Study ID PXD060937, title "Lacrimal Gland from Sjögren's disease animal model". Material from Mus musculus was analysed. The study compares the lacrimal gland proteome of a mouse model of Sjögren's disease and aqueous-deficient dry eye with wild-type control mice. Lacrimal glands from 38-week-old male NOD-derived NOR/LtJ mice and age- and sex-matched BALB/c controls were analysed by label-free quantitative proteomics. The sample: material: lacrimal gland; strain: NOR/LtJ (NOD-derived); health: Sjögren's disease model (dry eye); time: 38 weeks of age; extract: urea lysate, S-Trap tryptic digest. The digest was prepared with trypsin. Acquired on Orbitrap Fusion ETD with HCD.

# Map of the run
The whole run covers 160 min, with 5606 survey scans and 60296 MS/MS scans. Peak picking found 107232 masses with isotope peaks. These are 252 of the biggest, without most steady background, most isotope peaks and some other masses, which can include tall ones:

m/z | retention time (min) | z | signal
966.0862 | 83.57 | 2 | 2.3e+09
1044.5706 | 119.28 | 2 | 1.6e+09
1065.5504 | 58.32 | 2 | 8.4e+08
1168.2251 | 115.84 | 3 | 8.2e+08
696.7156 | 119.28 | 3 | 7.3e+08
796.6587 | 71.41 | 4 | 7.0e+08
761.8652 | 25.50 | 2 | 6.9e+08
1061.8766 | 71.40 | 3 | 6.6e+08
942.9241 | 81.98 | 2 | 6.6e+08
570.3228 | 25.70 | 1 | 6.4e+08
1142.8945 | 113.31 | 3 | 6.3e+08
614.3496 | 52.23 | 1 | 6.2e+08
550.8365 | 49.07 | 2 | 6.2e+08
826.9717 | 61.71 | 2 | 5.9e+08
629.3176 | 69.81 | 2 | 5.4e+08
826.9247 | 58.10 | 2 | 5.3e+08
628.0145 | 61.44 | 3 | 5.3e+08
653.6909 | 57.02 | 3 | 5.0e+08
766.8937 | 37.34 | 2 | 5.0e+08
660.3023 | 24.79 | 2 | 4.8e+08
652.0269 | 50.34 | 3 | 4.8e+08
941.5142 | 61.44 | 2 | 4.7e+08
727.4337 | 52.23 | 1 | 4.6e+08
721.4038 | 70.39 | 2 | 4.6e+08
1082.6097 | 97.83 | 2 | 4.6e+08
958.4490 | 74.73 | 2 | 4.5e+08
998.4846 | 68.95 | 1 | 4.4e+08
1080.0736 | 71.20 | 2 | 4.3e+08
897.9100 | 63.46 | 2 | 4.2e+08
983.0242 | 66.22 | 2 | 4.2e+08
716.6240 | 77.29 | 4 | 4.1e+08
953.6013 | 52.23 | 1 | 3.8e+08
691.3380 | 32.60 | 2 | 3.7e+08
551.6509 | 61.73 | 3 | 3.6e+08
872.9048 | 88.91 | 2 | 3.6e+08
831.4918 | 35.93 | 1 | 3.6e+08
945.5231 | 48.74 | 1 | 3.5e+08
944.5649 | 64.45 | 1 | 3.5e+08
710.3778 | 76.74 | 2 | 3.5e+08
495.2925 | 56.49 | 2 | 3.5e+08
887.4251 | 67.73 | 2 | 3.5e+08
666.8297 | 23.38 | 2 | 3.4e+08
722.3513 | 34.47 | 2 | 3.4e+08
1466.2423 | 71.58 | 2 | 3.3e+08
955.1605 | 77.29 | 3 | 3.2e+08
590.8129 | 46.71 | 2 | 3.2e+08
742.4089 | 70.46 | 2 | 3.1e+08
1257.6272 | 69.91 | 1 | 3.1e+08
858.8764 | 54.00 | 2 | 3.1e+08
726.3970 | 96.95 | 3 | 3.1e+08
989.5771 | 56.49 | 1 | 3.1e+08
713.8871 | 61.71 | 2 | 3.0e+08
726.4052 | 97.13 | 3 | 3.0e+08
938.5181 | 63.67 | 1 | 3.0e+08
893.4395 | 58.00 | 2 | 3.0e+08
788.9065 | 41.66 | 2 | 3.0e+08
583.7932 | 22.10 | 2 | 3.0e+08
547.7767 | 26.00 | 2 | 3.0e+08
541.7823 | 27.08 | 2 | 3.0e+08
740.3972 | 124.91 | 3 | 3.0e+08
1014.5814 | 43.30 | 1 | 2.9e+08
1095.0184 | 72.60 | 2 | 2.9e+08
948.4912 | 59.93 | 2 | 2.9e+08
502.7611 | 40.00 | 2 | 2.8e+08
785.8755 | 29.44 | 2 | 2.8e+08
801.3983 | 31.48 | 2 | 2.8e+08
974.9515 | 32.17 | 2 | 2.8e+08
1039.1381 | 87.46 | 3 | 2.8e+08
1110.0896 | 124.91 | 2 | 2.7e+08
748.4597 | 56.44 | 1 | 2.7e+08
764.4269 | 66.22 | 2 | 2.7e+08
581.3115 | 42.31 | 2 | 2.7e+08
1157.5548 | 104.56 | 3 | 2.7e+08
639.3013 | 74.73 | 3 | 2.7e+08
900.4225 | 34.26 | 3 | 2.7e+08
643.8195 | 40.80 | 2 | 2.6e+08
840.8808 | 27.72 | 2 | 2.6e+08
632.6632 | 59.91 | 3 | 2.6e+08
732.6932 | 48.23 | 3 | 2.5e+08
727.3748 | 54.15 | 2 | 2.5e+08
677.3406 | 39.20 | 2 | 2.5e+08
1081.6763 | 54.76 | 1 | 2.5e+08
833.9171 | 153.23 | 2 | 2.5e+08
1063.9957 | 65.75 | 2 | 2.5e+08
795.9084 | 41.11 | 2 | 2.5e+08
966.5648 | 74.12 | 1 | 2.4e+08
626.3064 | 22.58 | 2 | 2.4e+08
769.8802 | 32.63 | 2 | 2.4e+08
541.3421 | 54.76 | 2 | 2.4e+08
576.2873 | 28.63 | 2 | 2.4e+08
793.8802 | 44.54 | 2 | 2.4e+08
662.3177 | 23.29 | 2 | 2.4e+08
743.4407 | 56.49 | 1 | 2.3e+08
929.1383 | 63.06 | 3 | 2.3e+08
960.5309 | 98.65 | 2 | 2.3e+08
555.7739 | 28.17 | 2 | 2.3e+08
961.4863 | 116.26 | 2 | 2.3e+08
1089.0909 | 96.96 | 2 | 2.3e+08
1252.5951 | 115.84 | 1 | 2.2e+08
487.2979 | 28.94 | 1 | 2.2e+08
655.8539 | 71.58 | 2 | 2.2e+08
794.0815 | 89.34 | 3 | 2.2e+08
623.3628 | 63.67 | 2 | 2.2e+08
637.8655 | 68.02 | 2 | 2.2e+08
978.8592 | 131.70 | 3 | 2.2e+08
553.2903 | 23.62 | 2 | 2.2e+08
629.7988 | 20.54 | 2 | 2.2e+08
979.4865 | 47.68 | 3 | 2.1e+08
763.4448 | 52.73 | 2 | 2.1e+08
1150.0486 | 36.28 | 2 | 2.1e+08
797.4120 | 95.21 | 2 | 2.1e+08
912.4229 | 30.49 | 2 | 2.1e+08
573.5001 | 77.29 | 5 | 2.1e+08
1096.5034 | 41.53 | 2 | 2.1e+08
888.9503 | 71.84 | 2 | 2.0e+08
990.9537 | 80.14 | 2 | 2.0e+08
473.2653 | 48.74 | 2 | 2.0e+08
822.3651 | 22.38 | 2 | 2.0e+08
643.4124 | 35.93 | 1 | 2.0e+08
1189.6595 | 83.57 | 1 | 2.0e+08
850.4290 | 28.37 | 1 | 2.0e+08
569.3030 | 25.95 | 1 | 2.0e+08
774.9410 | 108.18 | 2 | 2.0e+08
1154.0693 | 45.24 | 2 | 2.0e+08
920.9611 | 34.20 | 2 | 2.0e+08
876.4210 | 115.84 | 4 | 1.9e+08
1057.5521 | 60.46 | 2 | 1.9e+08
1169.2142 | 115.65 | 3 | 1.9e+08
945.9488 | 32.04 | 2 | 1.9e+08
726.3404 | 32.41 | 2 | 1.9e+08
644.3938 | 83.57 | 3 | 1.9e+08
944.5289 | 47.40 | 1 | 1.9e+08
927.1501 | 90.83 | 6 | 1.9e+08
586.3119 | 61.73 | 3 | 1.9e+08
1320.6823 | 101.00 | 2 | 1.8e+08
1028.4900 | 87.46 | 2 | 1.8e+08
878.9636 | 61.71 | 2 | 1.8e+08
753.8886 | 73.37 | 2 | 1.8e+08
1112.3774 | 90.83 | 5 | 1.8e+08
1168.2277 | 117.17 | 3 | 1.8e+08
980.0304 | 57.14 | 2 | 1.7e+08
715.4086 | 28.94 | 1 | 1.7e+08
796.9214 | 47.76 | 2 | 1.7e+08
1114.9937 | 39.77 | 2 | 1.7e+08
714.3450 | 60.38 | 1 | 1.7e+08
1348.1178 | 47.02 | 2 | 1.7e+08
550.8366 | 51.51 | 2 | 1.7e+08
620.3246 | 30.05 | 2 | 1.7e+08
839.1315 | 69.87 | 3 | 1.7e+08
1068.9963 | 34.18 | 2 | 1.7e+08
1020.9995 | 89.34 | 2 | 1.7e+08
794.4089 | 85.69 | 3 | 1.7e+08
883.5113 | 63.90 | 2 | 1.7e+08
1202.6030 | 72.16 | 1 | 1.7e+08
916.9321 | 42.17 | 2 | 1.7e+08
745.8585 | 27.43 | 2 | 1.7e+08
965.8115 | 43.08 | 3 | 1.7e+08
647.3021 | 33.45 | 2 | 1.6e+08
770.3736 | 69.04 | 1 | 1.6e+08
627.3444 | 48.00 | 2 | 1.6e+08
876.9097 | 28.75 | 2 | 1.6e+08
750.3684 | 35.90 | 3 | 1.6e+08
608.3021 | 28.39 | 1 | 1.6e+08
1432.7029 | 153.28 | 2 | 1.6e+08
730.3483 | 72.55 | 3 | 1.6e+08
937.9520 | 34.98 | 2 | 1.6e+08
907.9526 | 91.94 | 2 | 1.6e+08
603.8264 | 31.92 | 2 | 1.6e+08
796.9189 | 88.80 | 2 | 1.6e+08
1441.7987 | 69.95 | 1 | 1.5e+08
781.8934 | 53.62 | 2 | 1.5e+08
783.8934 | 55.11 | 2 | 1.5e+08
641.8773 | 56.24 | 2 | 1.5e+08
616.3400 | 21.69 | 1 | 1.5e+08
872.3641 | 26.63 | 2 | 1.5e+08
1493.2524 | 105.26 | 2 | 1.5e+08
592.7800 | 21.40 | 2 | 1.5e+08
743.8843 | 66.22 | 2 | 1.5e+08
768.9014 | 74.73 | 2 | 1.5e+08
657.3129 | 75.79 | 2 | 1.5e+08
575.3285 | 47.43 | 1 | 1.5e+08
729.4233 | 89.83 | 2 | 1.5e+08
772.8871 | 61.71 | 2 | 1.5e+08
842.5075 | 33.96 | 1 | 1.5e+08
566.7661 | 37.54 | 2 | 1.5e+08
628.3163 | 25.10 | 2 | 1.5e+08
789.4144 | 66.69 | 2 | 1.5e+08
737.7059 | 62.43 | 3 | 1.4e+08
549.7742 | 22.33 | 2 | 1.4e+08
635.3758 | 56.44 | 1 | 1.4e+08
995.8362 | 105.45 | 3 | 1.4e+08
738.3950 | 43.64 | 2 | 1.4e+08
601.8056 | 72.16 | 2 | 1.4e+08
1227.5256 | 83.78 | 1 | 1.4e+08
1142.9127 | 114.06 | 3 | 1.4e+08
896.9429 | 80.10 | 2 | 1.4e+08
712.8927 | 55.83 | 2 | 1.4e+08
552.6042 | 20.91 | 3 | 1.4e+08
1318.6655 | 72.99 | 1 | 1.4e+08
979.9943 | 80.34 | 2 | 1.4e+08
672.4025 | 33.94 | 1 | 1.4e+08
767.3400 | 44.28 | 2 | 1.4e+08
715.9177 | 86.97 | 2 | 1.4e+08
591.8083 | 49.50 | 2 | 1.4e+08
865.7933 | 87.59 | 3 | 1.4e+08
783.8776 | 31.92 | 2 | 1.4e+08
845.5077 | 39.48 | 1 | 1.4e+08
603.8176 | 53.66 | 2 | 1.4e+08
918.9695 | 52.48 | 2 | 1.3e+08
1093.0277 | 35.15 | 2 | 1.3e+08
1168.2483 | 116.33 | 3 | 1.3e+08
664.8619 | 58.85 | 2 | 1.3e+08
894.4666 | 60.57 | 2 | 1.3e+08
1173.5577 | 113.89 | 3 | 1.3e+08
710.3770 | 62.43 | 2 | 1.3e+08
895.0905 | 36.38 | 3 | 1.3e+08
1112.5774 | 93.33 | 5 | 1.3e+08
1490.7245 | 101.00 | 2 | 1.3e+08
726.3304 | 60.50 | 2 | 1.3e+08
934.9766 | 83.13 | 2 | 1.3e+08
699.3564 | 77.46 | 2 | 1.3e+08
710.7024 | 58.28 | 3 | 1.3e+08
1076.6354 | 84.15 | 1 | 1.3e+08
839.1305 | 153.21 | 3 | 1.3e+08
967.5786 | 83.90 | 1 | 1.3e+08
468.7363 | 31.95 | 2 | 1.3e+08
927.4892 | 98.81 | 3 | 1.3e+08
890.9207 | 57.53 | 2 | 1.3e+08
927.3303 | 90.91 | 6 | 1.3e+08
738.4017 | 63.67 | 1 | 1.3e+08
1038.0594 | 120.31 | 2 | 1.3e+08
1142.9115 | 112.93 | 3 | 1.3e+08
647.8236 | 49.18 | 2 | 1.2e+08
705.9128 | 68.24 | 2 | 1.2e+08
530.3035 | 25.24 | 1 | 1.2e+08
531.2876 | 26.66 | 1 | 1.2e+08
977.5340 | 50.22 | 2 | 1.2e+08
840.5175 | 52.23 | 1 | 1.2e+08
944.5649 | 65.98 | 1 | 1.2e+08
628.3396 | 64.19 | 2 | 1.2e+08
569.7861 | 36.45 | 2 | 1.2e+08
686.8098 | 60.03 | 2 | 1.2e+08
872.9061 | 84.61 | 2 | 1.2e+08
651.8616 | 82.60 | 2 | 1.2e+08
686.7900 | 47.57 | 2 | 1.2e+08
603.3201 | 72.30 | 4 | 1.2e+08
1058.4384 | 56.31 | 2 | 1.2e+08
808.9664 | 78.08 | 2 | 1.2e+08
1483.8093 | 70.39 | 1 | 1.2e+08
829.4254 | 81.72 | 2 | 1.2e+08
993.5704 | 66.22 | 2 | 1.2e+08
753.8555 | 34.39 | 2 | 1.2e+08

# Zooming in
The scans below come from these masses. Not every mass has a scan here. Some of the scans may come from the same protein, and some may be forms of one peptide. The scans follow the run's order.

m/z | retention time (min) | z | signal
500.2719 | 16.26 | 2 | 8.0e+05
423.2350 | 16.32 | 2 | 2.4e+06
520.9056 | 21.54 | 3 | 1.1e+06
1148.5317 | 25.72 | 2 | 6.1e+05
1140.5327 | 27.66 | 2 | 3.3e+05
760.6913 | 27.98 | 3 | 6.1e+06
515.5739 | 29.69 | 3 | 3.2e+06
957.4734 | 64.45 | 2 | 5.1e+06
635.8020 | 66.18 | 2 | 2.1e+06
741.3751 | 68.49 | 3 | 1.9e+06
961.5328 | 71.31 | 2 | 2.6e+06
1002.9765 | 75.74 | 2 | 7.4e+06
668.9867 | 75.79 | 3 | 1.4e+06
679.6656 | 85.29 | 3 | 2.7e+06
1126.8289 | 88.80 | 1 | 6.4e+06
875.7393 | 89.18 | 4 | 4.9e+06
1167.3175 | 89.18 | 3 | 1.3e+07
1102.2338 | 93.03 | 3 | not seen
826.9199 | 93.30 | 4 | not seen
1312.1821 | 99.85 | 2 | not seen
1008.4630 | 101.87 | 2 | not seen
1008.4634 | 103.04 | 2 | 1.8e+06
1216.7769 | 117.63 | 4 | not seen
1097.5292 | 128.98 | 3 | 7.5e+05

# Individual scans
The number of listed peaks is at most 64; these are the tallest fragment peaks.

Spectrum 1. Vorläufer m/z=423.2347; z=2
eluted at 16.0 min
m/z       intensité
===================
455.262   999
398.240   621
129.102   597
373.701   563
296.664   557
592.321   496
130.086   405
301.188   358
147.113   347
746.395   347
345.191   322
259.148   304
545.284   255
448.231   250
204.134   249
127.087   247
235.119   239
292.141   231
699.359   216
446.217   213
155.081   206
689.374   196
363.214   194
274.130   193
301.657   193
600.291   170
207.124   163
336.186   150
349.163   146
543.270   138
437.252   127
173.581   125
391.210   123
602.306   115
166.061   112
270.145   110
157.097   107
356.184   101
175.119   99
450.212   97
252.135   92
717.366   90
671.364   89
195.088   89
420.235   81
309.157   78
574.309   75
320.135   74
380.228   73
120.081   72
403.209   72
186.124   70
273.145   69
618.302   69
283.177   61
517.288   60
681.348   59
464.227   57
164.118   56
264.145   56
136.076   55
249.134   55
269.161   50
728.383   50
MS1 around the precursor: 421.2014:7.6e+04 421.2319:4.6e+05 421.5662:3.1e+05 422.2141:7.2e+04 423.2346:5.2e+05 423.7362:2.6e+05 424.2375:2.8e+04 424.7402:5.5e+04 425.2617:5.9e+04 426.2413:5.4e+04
Peak annotations: 127.087 (GP-CO internal); 129.102 (a2); 130.086 (y1-NH3); 147.113 (y1); 155.081 (GP internal); 157.097 (b2); 186.124 (y2-H2O); 195.088 (HG internal); 204.134 (y2); 207.124 (PH-CO internal); 235.119 (PH internal); 252.135 (GPP internal); 273.145 (b6++); 283.177 (y3-H2O); 292.141 (GPH internal); 296.664 (y6++); 301.188 (y3); 309.157 (GPPG internal); 345.191 (y7++); 349.163 (GPHG internal); 363.214 (a4); 373.701 (y8++); 380.228 (y4-H2O); 391.210 (b4); 398.240 (y4); 420.235 (a5); 448.231 (b5); 455.262 (y5); 517.288 (a6); 543.270 (PHGPPG internal); 545.284 (b6); 592.321 (y6); 671.364 (a8); 681.348 (b8-H2O); 689.374 (y7); 699.359 (b8); 746.395 (y8)
Likeliest peptide: VGPHGPPGK (0.99)
From: Collagen alpha-1(III) chain (Col3a1, P08121)

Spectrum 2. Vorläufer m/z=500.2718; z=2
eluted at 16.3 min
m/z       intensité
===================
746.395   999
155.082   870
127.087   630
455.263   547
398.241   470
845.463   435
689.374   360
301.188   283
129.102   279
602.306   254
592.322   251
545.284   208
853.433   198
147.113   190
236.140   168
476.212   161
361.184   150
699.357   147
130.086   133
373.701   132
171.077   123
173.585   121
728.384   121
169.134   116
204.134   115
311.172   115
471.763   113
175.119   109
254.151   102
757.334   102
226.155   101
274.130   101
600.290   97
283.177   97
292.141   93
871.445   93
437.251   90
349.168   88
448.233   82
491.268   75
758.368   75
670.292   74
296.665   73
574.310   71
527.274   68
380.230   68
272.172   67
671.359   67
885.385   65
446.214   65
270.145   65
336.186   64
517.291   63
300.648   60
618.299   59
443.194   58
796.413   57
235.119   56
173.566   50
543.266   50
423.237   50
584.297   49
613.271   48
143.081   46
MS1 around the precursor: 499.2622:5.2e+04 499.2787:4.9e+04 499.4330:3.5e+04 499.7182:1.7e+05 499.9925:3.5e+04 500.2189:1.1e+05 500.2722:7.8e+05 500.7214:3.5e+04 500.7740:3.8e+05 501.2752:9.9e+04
Compared with scan 1, the neutral mass is about 154.07 Da heavier. Shared peaks include scan 1's y3, y4, y5, y6, y6++, y7, y8 and y8++. Moved by the same mass: scan 1's b2 to 311.172 (b4 here), b4 to 545.284 (b6 here), b5 to 602.306 (b7 here), b6 to 699.357 (b8 here), b8 to 853.433 (b10 here).
Peak annotations: 127.087 (a2); 129.102 (y1-H2O); 130.086 (y1-NH3); 147.113 (y1); 155.082 (b2); 204.134 (y2); 226.155 (a3); 235.119 (PH internal); 236.140 (b3-H2O); 254.151 (b3); 283.177 (y3-H2O); 292.141 (GPH internal); 296.665 (y6++); 301.188 (y3); 311.172 (b4); 373.701 (y8++); 380.230 (y4-H2O); 398.241 (y4); 423.237 (y9++); 455.263 (y5); 471.763 (y10++); 491.268 (precursor-H2O++); 517.291 (a6); 527.274 (b6-H2O); 543.266 (PHGPPG internal); 545.284 (b6); 574.310 (a7); 584.297 (b7-H2O); 592.322 (y6); 602.306 (b7); 671.359 (a8); 689.374 (y7); 699.357 (b8); 746.395 (y8); 796.413 (b9); 845.463 (y9); 853.433 (b10)
Likeliest peptide: GPVGPHGPPGK (0.99)
From: Collagen alpha-1(III) chain (Col3a1, P08121)

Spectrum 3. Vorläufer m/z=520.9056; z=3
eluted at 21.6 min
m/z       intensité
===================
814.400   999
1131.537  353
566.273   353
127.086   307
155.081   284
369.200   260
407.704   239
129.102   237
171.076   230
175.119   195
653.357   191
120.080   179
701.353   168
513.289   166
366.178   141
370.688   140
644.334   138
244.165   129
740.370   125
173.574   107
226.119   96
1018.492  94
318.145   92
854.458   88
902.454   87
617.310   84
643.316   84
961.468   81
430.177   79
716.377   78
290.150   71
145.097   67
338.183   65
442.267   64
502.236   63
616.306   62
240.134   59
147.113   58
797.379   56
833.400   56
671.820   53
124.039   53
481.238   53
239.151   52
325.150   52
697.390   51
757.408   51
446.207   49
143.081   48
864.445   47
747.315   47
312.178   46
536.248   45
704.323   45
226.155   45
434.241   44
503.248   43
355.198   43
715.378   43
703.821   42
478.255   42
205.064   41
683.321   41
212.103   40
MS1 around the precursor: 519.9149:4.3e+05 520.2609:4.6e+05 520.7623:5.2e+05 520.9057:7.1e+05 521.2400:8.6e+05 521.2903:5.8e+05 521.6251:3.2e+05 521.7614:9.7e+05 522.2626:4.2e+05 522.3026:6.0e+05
Peak annotations: 120.080 (F immonium); 127.086 (a2); 143.081 (P(+15.99)G-CO internal); 155.081 (b2); 171.076 (P(+15.99)G internal); 175.119 (y1); 205.064 (GM(+15.99) internal); 226.119 (b3); 312.178 (y2); 318.145 (P(+15.99)GF internal); 366.178 (b5-CH4SO); 369.200 (y3); 407.704 (y7++); 430.177 (b5); 446.207 (P(+15.99)GM(+15.99)K internal); 481.238 (y8++); 536.248 (b7-CH4SO); 566.273 (y10++); 644.334 (y5); 671.820 (y13-CH4SO++); 701.353 (y6); 703.821 (y13++); 704.323 (y13++ iso1); 747.315 (b8); 797.379 (y7-NH3); 814.400 (y7); 961.468 (y8); 1018.492 (y9); 1131.537 (y10)
Likeliest peptide: GPAGM(+15.99)P(+15.99)GFP(+15.99)GM(+15.99)KGHR (0.75)
From: Collagen alpha-1(III) chain (Col3a1, P08121), if the peptide is right

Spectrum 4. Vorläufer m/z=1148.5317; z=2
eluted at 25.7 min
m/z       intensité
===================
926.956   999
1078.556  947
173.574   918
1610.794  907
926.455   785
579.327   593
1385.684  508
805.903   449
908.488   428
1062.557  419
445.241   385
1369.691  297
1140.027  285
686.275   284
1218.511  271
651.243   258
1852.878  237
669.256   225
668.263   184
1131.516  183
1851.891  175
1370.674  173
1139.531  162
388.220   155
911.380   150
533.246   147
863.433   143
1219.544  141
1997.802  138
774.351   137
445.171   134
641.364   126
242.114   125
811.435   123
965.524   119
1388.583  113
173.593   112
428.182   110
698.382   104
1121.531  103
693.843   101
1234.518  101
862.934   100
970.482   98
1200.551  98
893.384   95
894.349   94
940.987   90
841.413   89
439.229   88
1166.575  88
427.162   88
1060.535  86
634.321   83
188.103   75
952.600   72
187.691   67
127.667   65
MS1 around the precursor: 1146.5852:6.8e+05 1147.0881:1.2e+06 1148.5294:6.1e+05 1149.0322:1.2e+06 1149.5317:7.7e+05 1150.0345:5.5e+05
Peak annotations: 242.114 (P(+15.99)GA internal); 388.220 (y4); 427.162 (b5-H2O); 445.171 (b5); 445.241 (y5); 533.246 (PGAP(+15.99)GH internal); 641.364 (y7); 668.263 (b8-H2O); 669.256 (b8-NH3); 686.275 (b8); 698.382 (y8); 805.903 (y18++); 811.435 (y9); 841.413 (y19++); 893.384 (b11-H2O); 894.349 (b11-NH3); 908.488 (y10); 911.380 (b11); 926.455 (y21++); 926.956 (y21++ iso1); 1060.535 (y12-H2O); 1078.556 (y12); 1139.531 (precursor-H2O++); 1140.027 (precursor-NH3++); 1218.511 (b14); 1385.684 (y15); 1388.583 (b16); 1610.794 (y18); 1851.891 (y21)
Likeliest peptide: GENGSP(+15.99)GAPGAP(+15.99)GHP(+15.99)GPP(+15.99)GPVGPSGK (0.40)
From: Collagen alpha-1(III) chain (Col3a1, P08121), if the peptide is right

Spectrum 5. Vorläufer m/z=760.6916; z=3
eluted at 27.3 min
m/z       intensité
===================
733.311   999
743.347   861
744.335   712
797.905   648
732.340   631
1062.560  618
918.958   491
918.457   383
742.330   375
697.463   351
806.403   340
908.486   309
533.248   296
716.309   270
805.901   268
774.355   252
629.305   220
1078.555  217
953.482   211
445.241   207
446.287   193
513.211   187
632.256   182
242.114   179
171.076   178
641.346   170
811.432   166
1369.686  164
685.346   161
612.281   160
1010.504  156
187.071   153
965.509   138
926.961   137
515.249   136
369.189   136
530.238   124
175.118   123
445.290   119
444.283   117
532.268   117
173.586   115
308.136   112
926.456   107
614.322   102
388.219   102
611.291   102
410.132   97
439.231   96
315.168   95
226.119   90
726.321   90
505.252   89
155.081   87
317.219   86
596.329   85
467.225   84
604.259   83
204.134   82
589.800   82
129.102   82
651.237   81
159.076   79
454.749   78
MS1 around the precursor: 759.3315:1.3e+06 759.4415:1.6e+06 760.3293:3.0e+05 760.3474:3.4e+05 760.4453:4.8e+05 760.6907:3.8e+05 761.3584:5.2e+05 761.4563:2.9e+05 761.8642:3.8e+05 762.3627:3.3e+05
Peak annotations: 129.102 (y1-H2O); 159.076 (a2); 187.071 (b2); 204.134 (y2); 226.119 (GAP internal); 242.114 (P(+15.99)GA internal); 308.136 (P(+15.99)GH internal); 388.219 (y4); 445.241 (y5); 454.749 (y10++); 467.225 (P(+15.99)GAPGA internal); 533.248 (PGAP(+15.99)GH internal); 685.346 (y15++); 726.321 (b17-H2O++); 797.905 (y18++); 811.432 (y9); 908.486 (y10); 918.457 (y21++); 918.958 (y21++ iso1); 965.509 (y11); 1062.560 (y12); 1369.686 (y15)
Likeliest peptide: GENGSP(+15.99)GAPGAP(+15.99)GHPGPP(+15.99)GPVGPSGK (0.20); else GENGSPGAP(+15.99)GAP(+15.99)GHPGPP(+15.99)GPVGPSGK (0.05); else GENGSP(+15.99)GAPGAPGHP(+15.99)GPP(+15.99)GPVGPSGK (0.05)
From: Collagen alpha-1(III) chain (Col3a1, P08121), if the peptide is right

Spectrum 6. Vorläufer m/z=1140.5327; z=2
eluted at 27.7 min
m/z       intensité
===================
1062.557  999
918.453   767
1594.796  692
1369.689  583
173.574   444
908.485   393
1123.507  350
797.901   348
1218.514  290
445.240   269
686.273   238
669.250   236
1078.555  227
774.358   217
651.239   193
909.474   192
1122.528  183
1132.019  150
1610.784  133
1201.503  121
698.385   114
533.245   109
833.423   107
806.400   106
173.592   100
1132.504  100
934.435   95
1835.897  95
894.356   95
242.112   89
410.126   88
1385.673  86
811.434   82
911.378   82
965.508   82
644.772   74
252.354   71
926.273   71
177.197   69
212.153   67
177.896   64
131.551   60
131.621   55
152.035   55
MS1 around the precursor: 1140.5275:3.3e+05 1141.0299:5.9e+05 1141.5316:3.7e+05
Peak annotations: 242.112 (P(+15.99)GA internal); 445.240 (y5); 533.245 (PGAP(+15.99)GH internal); 669.250 (b8-NH3); 686.273 (b8); 698.385 (y8); 797.901 (y18++); 811.434 (y9); 833.423 (y19++); 894.356 (b11-NH3); 908.485 (y10); 911.378 (b11); 918.453 (y21++); 965.508 (y11); 1062.557 (y12); 1132.019 (precursor-NH3++); 1218.514 (b14); 1369.689 (y15); 1594.796 (y18); 1835.897 (y21)
Likeliest peptide: GENGSP(+15.99)GAPGAP(+15.99)GHPGPP(+15.99)GPVGPSGK (0.40)
From: Collagen alpha-1(III) chain (Col3a1, P08121), if the peptide is right

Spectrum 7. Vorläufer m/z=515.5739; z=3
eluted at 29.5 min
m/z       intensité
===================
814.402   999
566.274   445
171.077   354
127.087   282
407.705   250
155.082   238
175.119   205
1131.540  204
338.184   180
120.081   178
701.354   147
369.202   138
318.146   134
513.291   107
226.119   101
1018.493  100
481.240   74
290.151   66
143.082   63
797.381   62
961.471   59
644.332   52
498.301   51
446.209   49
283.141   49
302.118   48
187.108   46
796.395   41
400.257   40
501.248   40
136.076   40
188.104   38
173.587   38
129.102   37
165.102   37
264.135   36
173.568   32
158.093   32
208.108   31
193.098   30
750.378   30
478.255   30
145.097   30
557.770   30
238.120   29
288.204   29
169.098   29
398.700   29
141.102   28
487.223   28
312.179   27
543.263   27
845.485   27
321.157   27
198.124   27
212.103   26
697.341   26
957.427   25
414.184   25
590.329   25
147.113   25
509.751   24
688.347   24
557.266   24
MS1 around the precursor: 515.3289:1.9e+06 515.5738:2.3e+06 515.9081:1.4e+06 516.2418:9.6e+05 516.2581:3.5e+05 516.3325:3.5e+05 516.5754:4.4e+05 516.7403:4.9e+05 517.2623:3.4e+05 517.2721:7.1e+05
Peak annotations: 120.081 (F immonium); 127.087 (a2); 141.102 (PA-CO internal); 143.082 (P(+15.99)G-CO internal); 155.082 (b2); 158.093 (y1-NH3); 169.098 (PA internal); 171.077 (P(+15.99)G internal); 175.119 (y1); 198.124 (a3); 208.108 (b3-H2O); 226.119 (b3); 283.141 (b4); 302.118 (GMP(+15.99) internal); 312.179 (y2); 318.146 (P(+15.99)GF internal); 369.202 (y3); 407.705 (y7++); 414.184 (b5); 446.209 (P(+15.99)GM(+15.99)K internal); 481.240 (y8++); 509.751 (y9++); 566.274 (y10++); 644.332 (y5); 701.354 (y6); 797.381 (y7-NH3); 814.402 (y7); 961.471 (y8); 1018.493 (y9); 1131.540 (y10)
Likeliest peptide: GPAGMP(+15.99)GFP(+15.99)GM(+15.99)KGHR (0.90)
From: Collagen alpha-1(III) chain (Col3a1, P08121)

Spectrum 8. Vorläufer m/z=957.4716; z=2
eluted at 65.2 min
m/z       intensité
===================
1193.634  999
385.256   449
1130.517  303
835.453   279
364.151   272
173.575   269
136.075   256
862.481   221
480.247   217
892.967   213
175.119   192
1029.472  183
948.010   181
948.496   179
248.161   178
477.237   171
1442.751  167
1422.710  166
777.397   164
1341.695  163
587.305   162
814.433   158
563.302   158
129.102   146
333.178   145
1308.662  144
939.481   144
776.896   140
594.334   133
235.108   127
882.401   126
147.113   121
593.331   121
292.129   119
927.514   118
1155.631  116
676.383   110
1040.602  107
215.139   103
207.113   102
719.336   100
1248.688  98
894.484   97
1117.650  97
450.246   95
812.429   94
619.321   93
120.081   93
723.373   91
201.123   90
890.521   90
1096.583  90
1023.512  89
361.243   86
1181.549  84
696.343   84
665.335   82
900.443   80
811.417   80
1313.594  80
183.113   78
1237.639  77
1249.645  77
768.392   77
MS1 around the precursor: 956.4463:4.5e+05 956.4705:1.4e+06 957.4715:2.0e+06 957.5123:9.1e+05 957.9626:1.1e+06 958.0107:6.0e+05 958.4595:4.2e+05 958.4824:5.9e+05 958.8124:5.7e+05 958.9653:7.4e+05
Peak annotations: 120.081 (F immonium); 136.075 (Y immonium); 175.119 (y1); 183.113 (b2-H2O); 201.123 (b2); 292.129 (SFG internal); 385.256 (y3); 862.481 (y8); 1096.583 (y10); 1193.634 (y11); 1308.662 (y12); 1422.710 (y13)
Likeliest peptide: LSYQNDPSFGSYAVPIR (0.99)
From: Desmocollin-2 (Dsc2, P55292)

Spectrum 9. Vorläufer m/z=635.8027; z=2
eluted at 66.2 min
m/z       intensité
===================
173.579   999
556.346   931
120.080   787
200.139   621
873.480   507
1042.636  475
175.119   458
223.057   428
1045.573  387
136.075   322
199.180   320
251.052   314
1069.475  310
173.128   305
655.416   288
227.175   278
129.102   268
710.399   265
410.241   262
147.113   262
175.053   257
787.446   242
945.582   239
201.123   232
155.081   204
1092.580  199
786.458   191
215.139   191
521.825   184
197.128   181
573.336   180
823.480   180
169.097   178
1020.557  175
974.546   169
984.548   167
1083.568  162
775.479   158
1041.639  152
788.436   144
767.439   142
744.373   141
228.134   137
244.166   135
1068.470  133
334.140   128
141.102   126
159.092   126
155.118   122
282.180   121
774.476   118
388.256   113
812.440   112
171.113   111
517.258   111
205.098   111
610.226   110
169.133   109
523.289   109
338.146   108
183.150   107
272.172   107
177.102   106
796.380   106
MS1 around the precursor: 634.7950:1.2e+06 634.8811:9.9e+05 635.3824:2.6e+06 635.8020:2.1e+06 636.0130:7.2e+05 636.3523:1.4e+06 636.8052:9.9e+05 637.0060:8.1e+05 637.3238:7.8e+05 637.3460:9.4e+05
Peak annotations: 120.080 (F immonium); 129.102 (y1-H2O); 147.113 (y1); 223.057 (a2); 251.052 (b2); 282.180 (PAL internal); 388.256 (y3); 410.241 (PALQ internal); 556.346 (y5); 655.416 (y6); 786.458 (y7); 873.480 (y8); 1020.557 (y9)
Likeliest peptide: TC(+45.99)FSMVPALQK (0.99)
From: Isoc2a protein (Isoc2a, B2RY90)

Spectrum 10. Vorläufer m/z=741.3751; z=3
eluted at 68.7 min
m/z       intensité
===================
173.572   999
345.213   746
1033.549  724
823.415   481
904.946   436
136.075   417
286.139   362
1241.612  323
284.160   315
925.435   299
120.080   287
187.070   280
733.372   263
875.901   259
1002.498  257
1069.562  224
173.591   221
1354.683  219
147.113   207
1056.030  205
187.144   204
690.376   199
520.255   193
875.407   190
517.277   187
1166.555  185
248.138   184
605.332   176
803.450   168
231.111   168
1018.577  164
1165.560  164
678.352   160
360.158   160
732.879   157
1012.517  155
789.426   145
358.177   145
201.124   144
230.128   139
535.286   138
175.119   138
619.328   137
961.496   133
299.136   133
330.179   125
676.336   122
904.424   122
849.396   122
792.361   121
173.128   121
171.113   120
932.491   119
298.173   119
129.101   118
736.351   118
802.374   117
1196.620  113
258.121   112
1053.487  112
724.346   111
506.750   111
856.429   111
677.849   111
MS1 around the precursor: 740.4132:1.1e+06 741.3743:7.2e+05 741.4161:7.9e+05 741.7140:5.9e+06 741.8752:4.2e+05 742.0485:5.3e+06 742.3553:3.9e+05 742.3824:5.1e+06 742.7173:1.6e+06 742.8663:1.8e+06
Peak annotations: -
Likeliest peptide: unknown

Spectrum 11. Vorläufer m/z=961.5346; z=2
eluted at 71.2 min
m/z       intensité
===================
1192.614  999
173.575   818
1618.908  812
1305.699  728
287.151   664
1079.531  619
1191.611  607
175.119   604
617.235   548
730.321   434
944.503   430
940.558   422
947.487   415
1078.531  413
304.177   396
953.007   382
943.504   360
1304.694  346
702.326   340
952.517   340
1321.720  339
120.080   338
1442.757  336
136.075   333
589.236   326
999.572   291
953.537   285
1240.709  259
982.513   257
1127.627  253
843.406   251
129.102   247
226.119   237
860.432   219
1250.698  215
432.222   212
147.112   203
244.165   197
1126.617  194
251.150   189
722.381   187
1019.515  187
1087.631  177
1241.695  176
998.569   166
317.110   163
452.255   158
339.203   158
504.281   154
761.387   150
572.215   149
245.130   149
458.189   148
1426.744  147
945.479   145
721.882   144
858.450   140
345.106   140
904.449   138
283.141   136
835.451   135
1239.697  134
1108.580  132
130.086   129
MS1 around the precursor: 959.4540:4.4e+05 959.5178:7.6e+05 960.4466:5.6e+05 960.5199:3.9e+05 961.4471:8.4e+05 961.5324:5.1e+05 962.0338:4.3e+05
Peak annotations: 120.080 (F immonium); 136.075 (Y immonium); 175.119 (y1); 287.151 (b2-NH3); 304.177 (b2); 339.203 (PQI internal); 835.451 (b7); 940.558 (y9); 952.517 (precursor-H2O++); 953.007 (precursor-NH3++); 982.513 (b8); 1087.631 (y10); 1250.698 (y11); 1304.694 (y12-NH3); 1321.720 (y12); 1618.908 (y15)
Likeliest peptide: FRPSIAYFPQIVSVAAR (0.90)
From: Isoc2a protein (Isoc2a, B2RY90)

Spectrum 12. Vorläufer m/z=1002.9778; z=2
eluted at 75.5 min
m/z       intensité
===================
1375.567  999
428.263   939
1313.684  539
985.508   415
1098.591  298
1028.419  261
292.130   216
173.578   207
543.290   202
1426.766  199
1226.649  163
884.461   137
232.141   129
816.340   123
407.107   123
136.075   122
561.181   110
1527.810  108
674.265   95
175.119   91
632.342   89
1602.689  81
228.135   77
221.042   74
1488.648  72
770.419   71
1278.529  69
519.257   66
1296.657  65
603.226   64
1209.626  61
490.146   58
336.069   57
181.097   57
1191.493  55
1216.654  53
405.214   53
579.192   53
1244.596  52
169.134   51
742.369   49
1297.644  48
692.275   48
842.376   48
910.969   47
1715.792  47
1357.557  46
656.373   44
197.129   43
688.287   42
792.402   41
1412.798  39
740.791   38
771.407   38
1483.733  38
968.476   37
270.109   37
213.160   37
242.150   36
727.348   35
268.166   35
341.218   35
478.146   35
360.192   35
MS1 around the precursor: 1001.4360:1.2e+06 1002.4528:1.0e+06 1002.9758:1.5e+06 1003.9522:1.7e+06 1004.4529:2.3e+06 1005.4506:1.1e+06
Peak annotations: 169.134 (PV-CO internal); 175.119 (y1); 197.129 (PV internal); 221.042 (b2); 228.135 (NI internal); 232.141 (y2); 242.150 (QI internal); 336.069 (C(+45.99)AD internal); 407.107 (b4); 428.263 (y4); 478.146 (b5); 543.290 (y5); 561.181 (b6-H2O); 579.192 (b6); 656.373 (y6); 674.265 (b7-H2O); 692.275 (b7); 770.419 (y7); 884.461 (y8); 968.476 (y9-NH3); 985.508 (y9); 1098.591 (y10); 1209.626 (y11-NH3); 1226.649 (y11); 1296.657 (y12-NH3); 1313.684 (y12); 1426.766 (y13); 1527.810 (y14)
Likeliest peptide: AC(+45.99)ADATLSQITNNIDPVGR (0.98)
From: Guanine nucleotide-binding protein G(I)/G(S)/G(T) subunit beta-1 (Gnb1, P62874)
Apparently also in the isolation window: YQLNLPSYPDTEC(+45.99)VYR (2+), giving 292.130 (b2); 405.214 (b3); 519.257 (b4); 632.342 (b5); 816.340 (y6); 1028.419 (y8); 1375.567 (y11); 1488.648 (y12); 1602.689 (y13)

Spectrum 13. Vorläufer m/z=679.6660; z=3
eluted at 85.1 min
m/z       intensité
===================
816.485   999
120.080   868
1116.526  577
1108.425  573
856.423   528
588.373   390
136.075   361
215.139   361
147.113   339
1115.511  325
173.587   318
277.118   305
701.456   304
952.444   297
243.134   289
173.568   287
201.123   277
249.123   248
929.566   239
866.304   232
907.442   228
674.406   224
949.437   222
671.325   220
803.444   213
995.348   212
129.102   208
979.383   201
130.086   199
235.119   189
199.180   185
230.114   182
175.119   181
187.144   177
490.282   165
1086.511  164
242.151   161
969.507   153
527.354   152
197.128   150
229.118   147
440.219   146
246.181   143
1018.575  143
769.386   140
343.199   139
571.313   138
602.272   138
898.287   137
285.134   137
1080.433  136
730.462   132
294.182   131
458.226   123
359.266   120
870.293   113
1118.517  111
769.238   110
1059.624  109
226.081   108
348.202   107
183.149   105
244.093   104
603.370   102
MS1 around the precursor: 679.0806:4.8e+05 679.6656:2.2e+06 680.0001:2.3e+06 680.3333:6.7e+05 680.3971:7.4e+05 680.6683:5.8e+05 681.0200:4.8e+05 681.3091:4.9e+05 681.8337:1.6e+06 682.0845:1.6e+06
Peak annotations: 120.080 (F immonium); 129.102 (y1-H2O); 130.086 (y1-NH3); 136.075 (Y immonium); 147.113 (y1); 183.149 (a2); 246.181 (y2); 343.199 (LTQ internal); 348.202 (b3); 359.266 (y3); 458.226 (DLTQ internal); 588.373 (y5); 602.272 (PHFGY internal); 701.456 (y6); 816.485 (y7); 929.566 (y8); 979.383 (b8); 1080.433 (a9); 1108.425 (b9)
Likeliest peptide: IPHFGYC(+45.99)DEIDLTQLVK (0.99)
From: Lipoamide acyltransferase component of branched-chain alpha-keto acid dehydrogenase complex, mitochondrial (Dbt, P53395)

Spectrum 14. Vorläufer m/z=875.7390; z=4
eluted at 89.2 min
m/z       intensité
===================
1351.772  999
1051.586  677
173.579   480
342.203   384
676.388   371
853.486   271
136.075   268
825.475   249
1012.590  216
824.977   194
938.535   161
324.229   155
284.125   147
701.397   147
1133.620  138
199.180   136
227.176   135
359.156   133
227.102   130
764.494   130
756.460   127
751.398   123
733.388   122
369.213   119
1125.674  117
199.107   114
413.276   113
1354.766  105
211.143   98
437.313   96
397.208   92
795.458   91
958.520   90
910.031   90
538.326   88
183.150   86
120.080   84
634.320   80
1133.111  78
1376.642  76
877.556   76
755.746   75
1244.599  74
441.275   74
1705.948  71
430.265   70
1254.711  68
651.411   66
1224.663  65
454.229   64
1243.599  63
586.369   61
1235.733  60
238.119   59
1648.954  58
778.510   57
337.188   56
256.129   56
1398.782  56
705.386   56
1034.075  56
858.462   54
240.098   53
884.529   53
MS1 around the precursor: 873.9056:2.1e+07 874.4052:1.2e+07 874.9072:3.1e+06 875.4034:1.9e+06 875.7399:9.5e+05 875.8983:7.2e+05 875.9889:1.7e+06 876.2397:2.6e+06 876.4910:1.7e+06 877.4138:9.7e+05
Peak annotations: 136.075 (Y immonium); 183.150 (PI-CO internal); 199.107 (PT internal); 199.180 (a2); 211.143 (PI internal); 227.102 (PE internal); 227.176 (b2); 238.119 (GPT-H2O internal); 256.129 (GPT internal); 284.125 (PEG internal); 324.229 (PIL internal); 342.203 (b3); 359.156 (TEQ internal); 369.213 (LGPT internal); 397.208 (PEGL internal); 413.276 (a4); 430.265 (y4); 437.313 (PILL internal); 441.275 (b4); 454.229 (PEGLG internal); 538.326 (b5); 586.369 (y5); 651.411 (b6); 676.388 (y13++); 701.397 (y21+++); 755.746 (y22+++); 756.460 (y7); 764.494 (b7); 824.977 (y16++); 825.475 (y16++ iso1); 853.486 (y17++); 884.529 (y8); 910.031 (y18++); 938.535 (y19++); 1012.590 (y10); 1051.586 (y21++); 1125.674 (y11); 1133.111 (y22++); 1133.620 (y22++ iso1); 1235.733 (b11); 1254.711 (y12); 1351.772 (y13); 1398.782 (b12); 1648.954 (y16); 1705.948 (y17)
Likeliest peptide: LLDVPILLTEQYPEGLGPTVPELGAQGIRPVSK (0.99)
From: Isoc2a protein (Isoc2a, B2RY90)

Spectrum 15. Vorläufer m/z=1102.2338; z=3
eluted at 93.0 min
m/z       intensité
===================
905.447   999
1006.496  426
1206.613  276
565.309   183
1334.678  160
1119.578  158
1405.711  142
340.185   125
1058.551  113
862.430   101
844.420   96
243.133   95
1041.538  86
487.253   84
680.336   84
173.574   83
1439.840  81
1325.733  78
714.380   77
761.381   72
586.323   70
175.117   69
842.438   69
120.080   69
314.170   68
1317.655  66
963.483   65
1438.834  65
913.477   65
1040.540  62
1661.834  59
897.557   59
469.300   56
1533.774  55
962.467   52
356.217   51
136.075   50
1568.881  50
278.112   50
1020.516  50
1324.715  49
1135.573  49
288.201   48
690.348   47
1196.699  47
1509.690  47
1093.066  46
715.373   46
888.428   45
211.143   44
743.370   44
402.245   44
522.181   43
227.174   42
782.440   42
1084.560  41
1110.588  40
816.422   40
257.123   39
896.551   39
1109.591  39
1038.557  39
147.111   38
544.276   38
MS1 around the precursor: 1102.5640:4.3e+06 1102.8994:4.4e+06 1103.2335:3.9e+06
Peak annotations: 120.080 (F immonium); 136.075 (Y immonium); 175.117 (y1); 211.143 (PL internal); 243.133 (b2); 257.123 (QQ internal); 278.112 (YN internal); 288.201 (y2); 314.170 (b3); 340.185 (PLE internal); 402.245 (y3); 487.253 (PLEF internal); 544.276 (b5-H2O); 565.309 (y4); 586.323 (PLEFV internal); 680.336 (y5); 690.348 (b6); 714.380 (PLEFVQ internal); 743.370 (b7-H2O); 761.381 (b7); 844.420 (b8-H2O); 862.430 (b8); 888.428 (y7-NH3); 905.447 (y7); 1006.496 (y8); 1040.540 (b10-H2O); 1041.538 (b10-NH3); 1058.551 (b10); 1119.578 (y9); 1206.613 (y10); 1317.655 (y11-NH3); 1334.678 (y11); 1405.711 (y12); 1533.774 (y13); 1661.834 (y14)
Likeliest peptide: LEAFTQATPVPLEFVQQAQSLTPQDYNLR (0.99)
From: Protein PRRC1 (Prrc1, Q3UPH1)

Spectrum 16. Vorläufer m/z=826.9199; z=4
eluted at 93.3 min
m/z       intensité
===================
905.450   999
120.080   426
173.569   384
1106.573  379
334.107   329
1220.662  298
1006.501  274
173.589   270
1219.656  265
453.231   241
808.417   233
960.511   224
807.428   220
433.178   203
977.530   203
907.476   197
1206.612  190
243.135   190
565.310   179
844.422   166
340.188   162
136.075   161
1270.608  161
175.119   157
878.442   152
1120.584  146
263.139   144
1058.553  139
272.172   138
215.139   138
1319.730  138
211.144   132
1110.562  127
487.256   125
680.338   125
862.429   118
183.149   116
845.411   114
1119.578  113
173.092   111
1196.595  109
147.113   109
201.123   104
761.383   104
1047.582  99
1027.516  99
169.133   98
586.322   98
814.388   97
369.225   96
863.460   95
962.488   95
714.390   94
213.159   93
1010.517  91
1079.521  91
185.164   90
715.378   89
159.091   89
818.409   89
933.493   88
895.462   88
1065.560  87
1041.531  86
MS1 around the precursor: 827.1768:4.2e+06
Same neutral mass as scan 15, in a different charge state and at about the same time. The peaks in common include scan 15's b10, y1, y4, y5, y7, y8, y9 and y10.
Peak annotations: 120.080 (F immonium); 136.075 (Y immonium); 175.119 (y1); 215.139 (a2); 243.135 (b2); 340.188 (PLE internal); 453.231 (y7++); 487.256 (PLEF internal); 565.310 (y4); 586.322 (PLEFV internal); 680.338 (y5); 761.383 (b7); 844.422 (b8-H2O); 845.411 (b8-NH3); 862.429 (b8); 905.450 (y7); 1006.501 (y8); 1041.531 (b10-NH3); 1058.553 (b10); 1119.578 (y9); 1120.584 (y9 iso1); 1206.612 (y10)
Likeliest peptide: LEAFTQATPVPLEFVQQAQSLTPQDYNLR (0.90)
From: Protein PRRC1 (Prrc1, Q3UPH1)
Apparently also in the isolation window: ADM(+15.99)VIEAVFEDLGVK (2+), giving 147.113 (y1); 334.107 (b3); 433.178 (b4); 807.428 (y7); 977.530 (y9); 1106.573 (y10); 1219.656 (y11)

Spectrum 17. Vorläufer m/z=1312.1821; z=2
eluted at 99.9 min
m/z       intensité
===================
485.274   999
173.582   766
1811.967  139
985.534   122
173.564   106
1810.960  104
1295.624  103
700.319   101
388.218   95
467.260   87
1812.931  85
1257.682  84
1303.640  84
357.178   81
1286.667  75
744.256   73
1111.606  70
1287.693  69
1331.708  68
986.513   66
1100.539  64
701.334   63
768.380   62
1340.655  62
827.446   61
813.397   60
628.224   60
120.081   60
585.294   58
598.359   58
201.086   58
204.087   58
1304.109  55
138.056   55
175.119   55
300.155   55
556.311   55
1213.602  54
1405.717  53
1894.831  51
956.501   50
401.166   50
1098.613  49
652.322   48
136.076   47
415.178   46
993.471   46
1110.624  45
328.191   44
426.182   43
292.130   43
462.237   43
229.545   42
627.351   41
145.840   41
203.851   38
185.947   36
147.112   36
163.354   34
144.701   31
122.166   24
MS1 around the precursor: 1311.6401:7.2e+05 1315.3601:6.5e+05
Peak annotations: 120.081 (F immonium); 147.112 (y1); 201.086 (b2); 300.155 (b3); 388.218 (y4); 401.166 (LDDG internal); 467.260 (y5-H2O); 485.274 (y5); 598.359 (y6); 700.319 (b7); 813.397 (b8); 1110.624 (y11); 1257.682 (y12); 1810.960 (y17); 1811.967 (y17 iso1)
Likeliest peptide: AEVLDDGLPEDVLFGNLDLLPPSGK (0.90)
From: Cell cycle and apoptosis regulator protein 2 (Ccar2, Q8VDP4)

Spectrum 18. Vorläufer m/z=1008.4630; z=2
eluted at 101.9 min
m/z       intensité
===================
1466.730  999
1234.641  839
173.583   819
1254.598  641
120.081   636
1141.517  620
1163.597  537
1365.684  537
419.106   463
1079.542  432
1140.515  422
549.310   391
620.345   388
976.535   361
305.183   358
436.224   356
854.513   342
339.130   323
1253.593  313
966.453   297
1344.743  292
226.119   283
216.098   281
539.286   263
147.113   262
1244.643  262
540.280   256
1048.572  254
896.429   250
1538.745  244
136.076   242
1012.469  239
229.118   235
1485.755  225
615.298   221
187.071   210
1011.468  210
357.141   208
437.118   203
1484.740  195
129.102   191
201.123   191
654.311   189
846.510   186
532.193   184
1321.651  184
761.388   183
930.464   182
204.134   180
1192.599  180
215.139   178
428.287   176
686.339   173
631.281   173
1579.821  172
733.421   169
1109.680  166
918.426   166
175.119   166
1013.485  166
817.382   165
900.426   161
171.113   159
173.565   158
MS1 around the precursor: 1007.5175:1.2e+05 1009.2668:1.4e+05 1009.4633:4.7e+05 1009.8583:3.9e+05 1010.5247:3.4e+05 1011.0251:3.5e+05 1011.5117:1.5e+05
Peak annotations: 129.102 (y1-H2O); 147.113 (y1); 187.071 (b2); 204.134 (y2); 305.183 (y3); 419.106 (b4-H2O); 436.224 (y4); 437.118 (b4); 532.193 (b5-H2O); 549.310 (y5); 620.345 (y6); 733.421 (y7); 846.510 (y8); 1048.572 (y10); 1163.597 (y11); 1234.641 (y12); 1365.684 (y13); 1466.730 (y14); 1579.821 (y15)
Likeliest peptide: ADC(+45.99)TITMADSDLLALMTGK (0.99)
From: Sterol carrier protein 2 (Scp2, P32020)
Apparently also in the isolation window: LDFTGNLIEDIEDGTFSK (2+), giving 229.118 (b2); 539.286 (y5); 654.311 (y6); 761.388 (b7); 1011.468 (y9); 1140.515 (y10); 1253.593 (y11)

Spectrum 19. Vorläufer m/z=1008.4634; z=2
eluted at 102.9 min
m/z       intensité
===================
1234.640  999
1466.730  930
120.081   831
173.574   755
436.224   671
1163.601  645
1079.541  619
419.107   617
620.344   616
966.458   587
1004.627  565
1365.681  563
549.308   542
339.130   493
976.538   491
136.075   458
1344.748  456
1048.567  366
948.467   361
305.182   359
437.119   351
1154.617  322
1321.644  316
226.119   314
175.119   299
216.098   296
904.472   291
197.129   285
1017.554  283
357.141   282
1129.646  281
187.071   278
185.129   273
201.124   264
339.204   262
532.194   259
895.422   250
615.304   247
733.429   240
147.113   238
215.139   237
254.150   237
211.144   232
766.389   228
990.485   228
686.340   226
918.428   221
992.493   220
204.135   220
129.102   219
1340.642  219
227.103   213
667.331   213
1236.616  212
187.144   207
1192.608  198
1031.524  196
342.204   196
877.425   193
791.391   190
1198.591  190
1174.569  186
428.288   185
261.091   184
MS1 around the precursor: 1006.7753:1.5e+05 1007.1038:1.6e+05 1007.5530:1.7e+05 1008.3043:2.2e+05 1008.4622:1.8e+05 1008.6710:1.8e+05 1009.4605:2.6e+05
Same precursor as scan 18. Recurring here: that scan's y5, y6, y7, y10, y11, y12, y13 and y14.
Peak annotations: 129.102 (y1-H2O); 147.113 (y1); 187.071 (b2); 204.135 (y2); 305.182 (y3); 342.204 (DLL internal); 419.107 (b4-H2O); 436.224 (y4); 437.119 (b4); 532.194 (b5-H2O); 549.308 (y5); 620.344 (y6); 733.429 (y7); 1048.567 (y10); 1163.601 (y11); 1234.640 (y12); 1365.681 (y13); 1466.730 (y14)
Likeliest peptide: ADC(+45.99)TITMADSDLLALMTGK (0.99)
From: Sterol carrier protein 2 (Scp2, P32020)

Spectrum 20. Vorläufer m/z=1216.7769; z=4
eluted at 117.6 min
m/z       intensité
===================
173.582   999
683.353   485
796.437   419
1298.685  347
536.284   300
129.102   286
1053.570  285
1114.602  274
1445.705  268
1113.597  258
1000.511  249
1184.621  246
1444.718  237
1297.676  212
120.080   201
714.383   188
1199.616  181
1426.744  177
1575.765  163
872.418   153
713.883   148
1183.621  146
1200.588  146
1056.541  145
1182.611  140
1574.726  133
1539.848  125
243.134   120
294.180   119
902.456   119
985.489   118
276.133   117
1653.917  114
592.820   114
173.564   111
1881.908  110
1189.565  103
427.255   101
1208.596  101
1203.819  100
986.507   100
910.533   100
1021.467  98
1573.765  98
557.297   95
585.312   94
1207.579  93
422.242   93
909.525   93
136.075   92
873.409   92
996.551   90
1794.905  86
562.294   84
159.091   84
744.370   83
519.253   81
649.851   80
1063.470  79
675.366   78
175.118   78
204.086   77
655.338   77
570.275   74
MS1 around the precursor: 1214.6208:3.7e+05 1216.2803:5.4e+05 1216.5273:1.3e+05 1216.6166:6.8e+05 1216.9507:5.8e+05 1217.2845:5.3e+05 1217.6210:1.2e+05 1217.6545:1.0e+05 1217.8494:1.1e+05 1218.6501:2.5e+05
Peak annotations: -
Likeliest peptide: no confident match
Part of the spectrum fits: KPPTFGDASVIALELLNSGYEFDEGSIIFNQFK (3+), giving 294.180 (y2); 422.242 (y3); 536.284 (y4); 683.353 (y5); 796.437 (y6); 909.525 (y7); 996.551 (y8); 1000.511 (b10); 1053.570 (y9); 1113.597 (b11); 1182.611 (y10); 1444.718 (y12); 1539.848 (b15)

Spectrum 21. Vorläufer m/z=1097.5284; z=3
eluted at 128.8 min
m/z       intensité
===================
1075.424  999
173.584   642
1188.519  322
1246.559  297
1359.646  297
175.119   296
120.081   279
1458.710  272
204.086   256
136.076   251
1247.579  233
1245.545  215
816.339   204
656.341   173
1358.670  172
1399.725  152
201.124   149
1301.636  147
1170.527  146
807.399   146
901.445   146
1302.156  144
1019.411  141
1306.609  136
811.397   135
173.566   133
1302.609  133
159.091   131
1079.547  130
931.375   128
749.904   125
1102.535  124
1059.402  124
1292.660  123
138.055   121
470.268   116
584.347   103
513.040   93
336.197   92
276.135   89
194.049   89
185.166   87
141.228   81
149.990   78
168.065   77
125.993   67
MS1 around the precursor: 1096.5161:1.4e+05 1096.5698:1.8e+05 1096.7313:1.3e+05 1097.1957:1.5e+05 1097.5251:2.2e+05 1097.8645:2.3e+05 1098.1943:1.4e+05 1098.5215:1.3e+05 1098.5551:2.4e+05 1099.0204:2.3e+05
Peak annotations: 120.081 (F immonium); 136.076 (Y immonium); 175.119 (y1); 185.166 (a2); 470.268 (b4); 816.339 (y6); 931.375 (y7); 1075.424 (y9); 1188.519 (y10); 1399.725 (b12)
Likeliest peptide: VLQELGLNQEQFVDLC(+45.99)ILLGSDYC(+45.99)ESIR via the M+1 peak (0.90)
From: Flap endonuclease 1 (Fen1, Q8C5X6)

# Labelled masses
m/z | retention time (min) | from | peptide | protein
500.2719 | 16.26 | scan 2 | GPVGPHGPPGK | Col3a1
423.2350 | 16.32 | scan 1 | VGPHGPPGK | Col3a1
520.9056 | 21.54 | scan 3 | GPAGM(+15.99)P(+15.99)GFP(+15.99)GM(+15.99)KGHR (uncertain) | Col3a1, if the peptide is right
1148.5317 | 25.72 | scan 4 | GENGSP(+15.99)GAPGAP(+15.99)GHP(+15.99)GPP(+15.99)GPVGPSGK (only a guess) | Col3a1, if the peptide is right
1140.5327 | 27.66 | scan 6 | GENGSP(+15.99)GAPGAP(+15.99)GHPGPP(+15.99)GPVGPSGK (only a guess) | Col3a1, if the peptide is right
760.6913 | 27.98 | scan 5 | GENGSP(+15.99)GAPGAP(+15.99)GHPGPP(+15.99)GPVGPSGK (only a guess) | Col3a1, if the peptide is right
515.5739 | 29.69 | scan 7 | GPAGMP(+15.99)GFP(+15.99)GM(+15.99)KGHR | Col3a1
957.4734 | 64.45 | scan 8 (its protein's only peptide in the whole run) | LSYQNDPSFGSYAVPIR | Dsc2 (rests on one peptide)
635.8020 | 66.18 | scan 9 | TC(+45.99)FSMVPALQK | Isoc2a
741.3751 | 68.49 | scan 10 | unknown | -
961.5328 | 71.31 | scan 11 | FRPSIAYFPQIVSVAAR | Isoc2a
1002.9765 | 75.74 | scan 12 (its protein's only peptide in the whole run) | AC(+45.99)ADATLSQITNNIDPVGR | Gnb1 (rests on one peptide)
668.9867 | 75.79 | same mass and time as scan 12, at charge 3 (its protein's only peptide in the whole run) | AC(+45.99)ADATLSQITNNIDPVGR | Gnb1 (rests on one peptide)
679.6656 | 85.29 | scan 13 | IPHFGYC(+45.99)DEIDLTQLVK | Dbt
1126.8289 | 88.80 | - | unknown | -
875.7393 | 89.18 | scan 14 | LLDVPILLTEQYPEGLGPTVPELGAQGIRPVSK | Isoc2a
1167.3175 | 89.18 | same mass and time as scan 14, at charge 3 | LLDVPILLTEQYPEGLGPTVPELGAQGIRPVSK | Isoc2a
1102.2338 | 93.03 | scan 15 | LEAFTQATPVPLEFVQQAQSLTPQDYNLR | Prrc1
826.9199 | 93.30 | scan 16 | LEAFTQATPVPLEFVQQAQSLTPQDYNLR | Prrc1
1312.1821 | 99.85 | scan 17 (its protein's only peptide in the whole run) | AEVLDDGLPEDVLFGNLDLLPPSGK | Ccar2 (rests on one peptide)
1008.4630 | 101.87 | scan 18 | ADC(+45.99)TITMADSDLLALMTGK | Scp2
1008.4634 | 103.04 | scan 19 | ADC(+45.99)TITMADSDLLALMTGK | Scp2
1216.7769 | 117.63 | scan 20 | unknown | -
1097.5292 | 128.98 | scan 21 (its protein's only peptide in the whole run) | VLQELGLNQEQFVDLC(+45.99)ILLGSDYC(+45.99)ESIR via the M+1 peak | Fen1 (rests on one peptide)

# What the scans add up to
- Scans 1, 2 and 7: 3 peptides of Collagen alpha-1(III) chain (Col3a1, P08121). These scans cover residues 251-265 and 1139-1149 of its 1464 residues. Scans 3, 4, 5 and 6 may belong here too.
- Scans 9, 11 and 14: 3 peptides of Isoc2a protein (Isoc2a, B2RY90). These scans cover residues 27-43 and 50-93 of its 206 residues.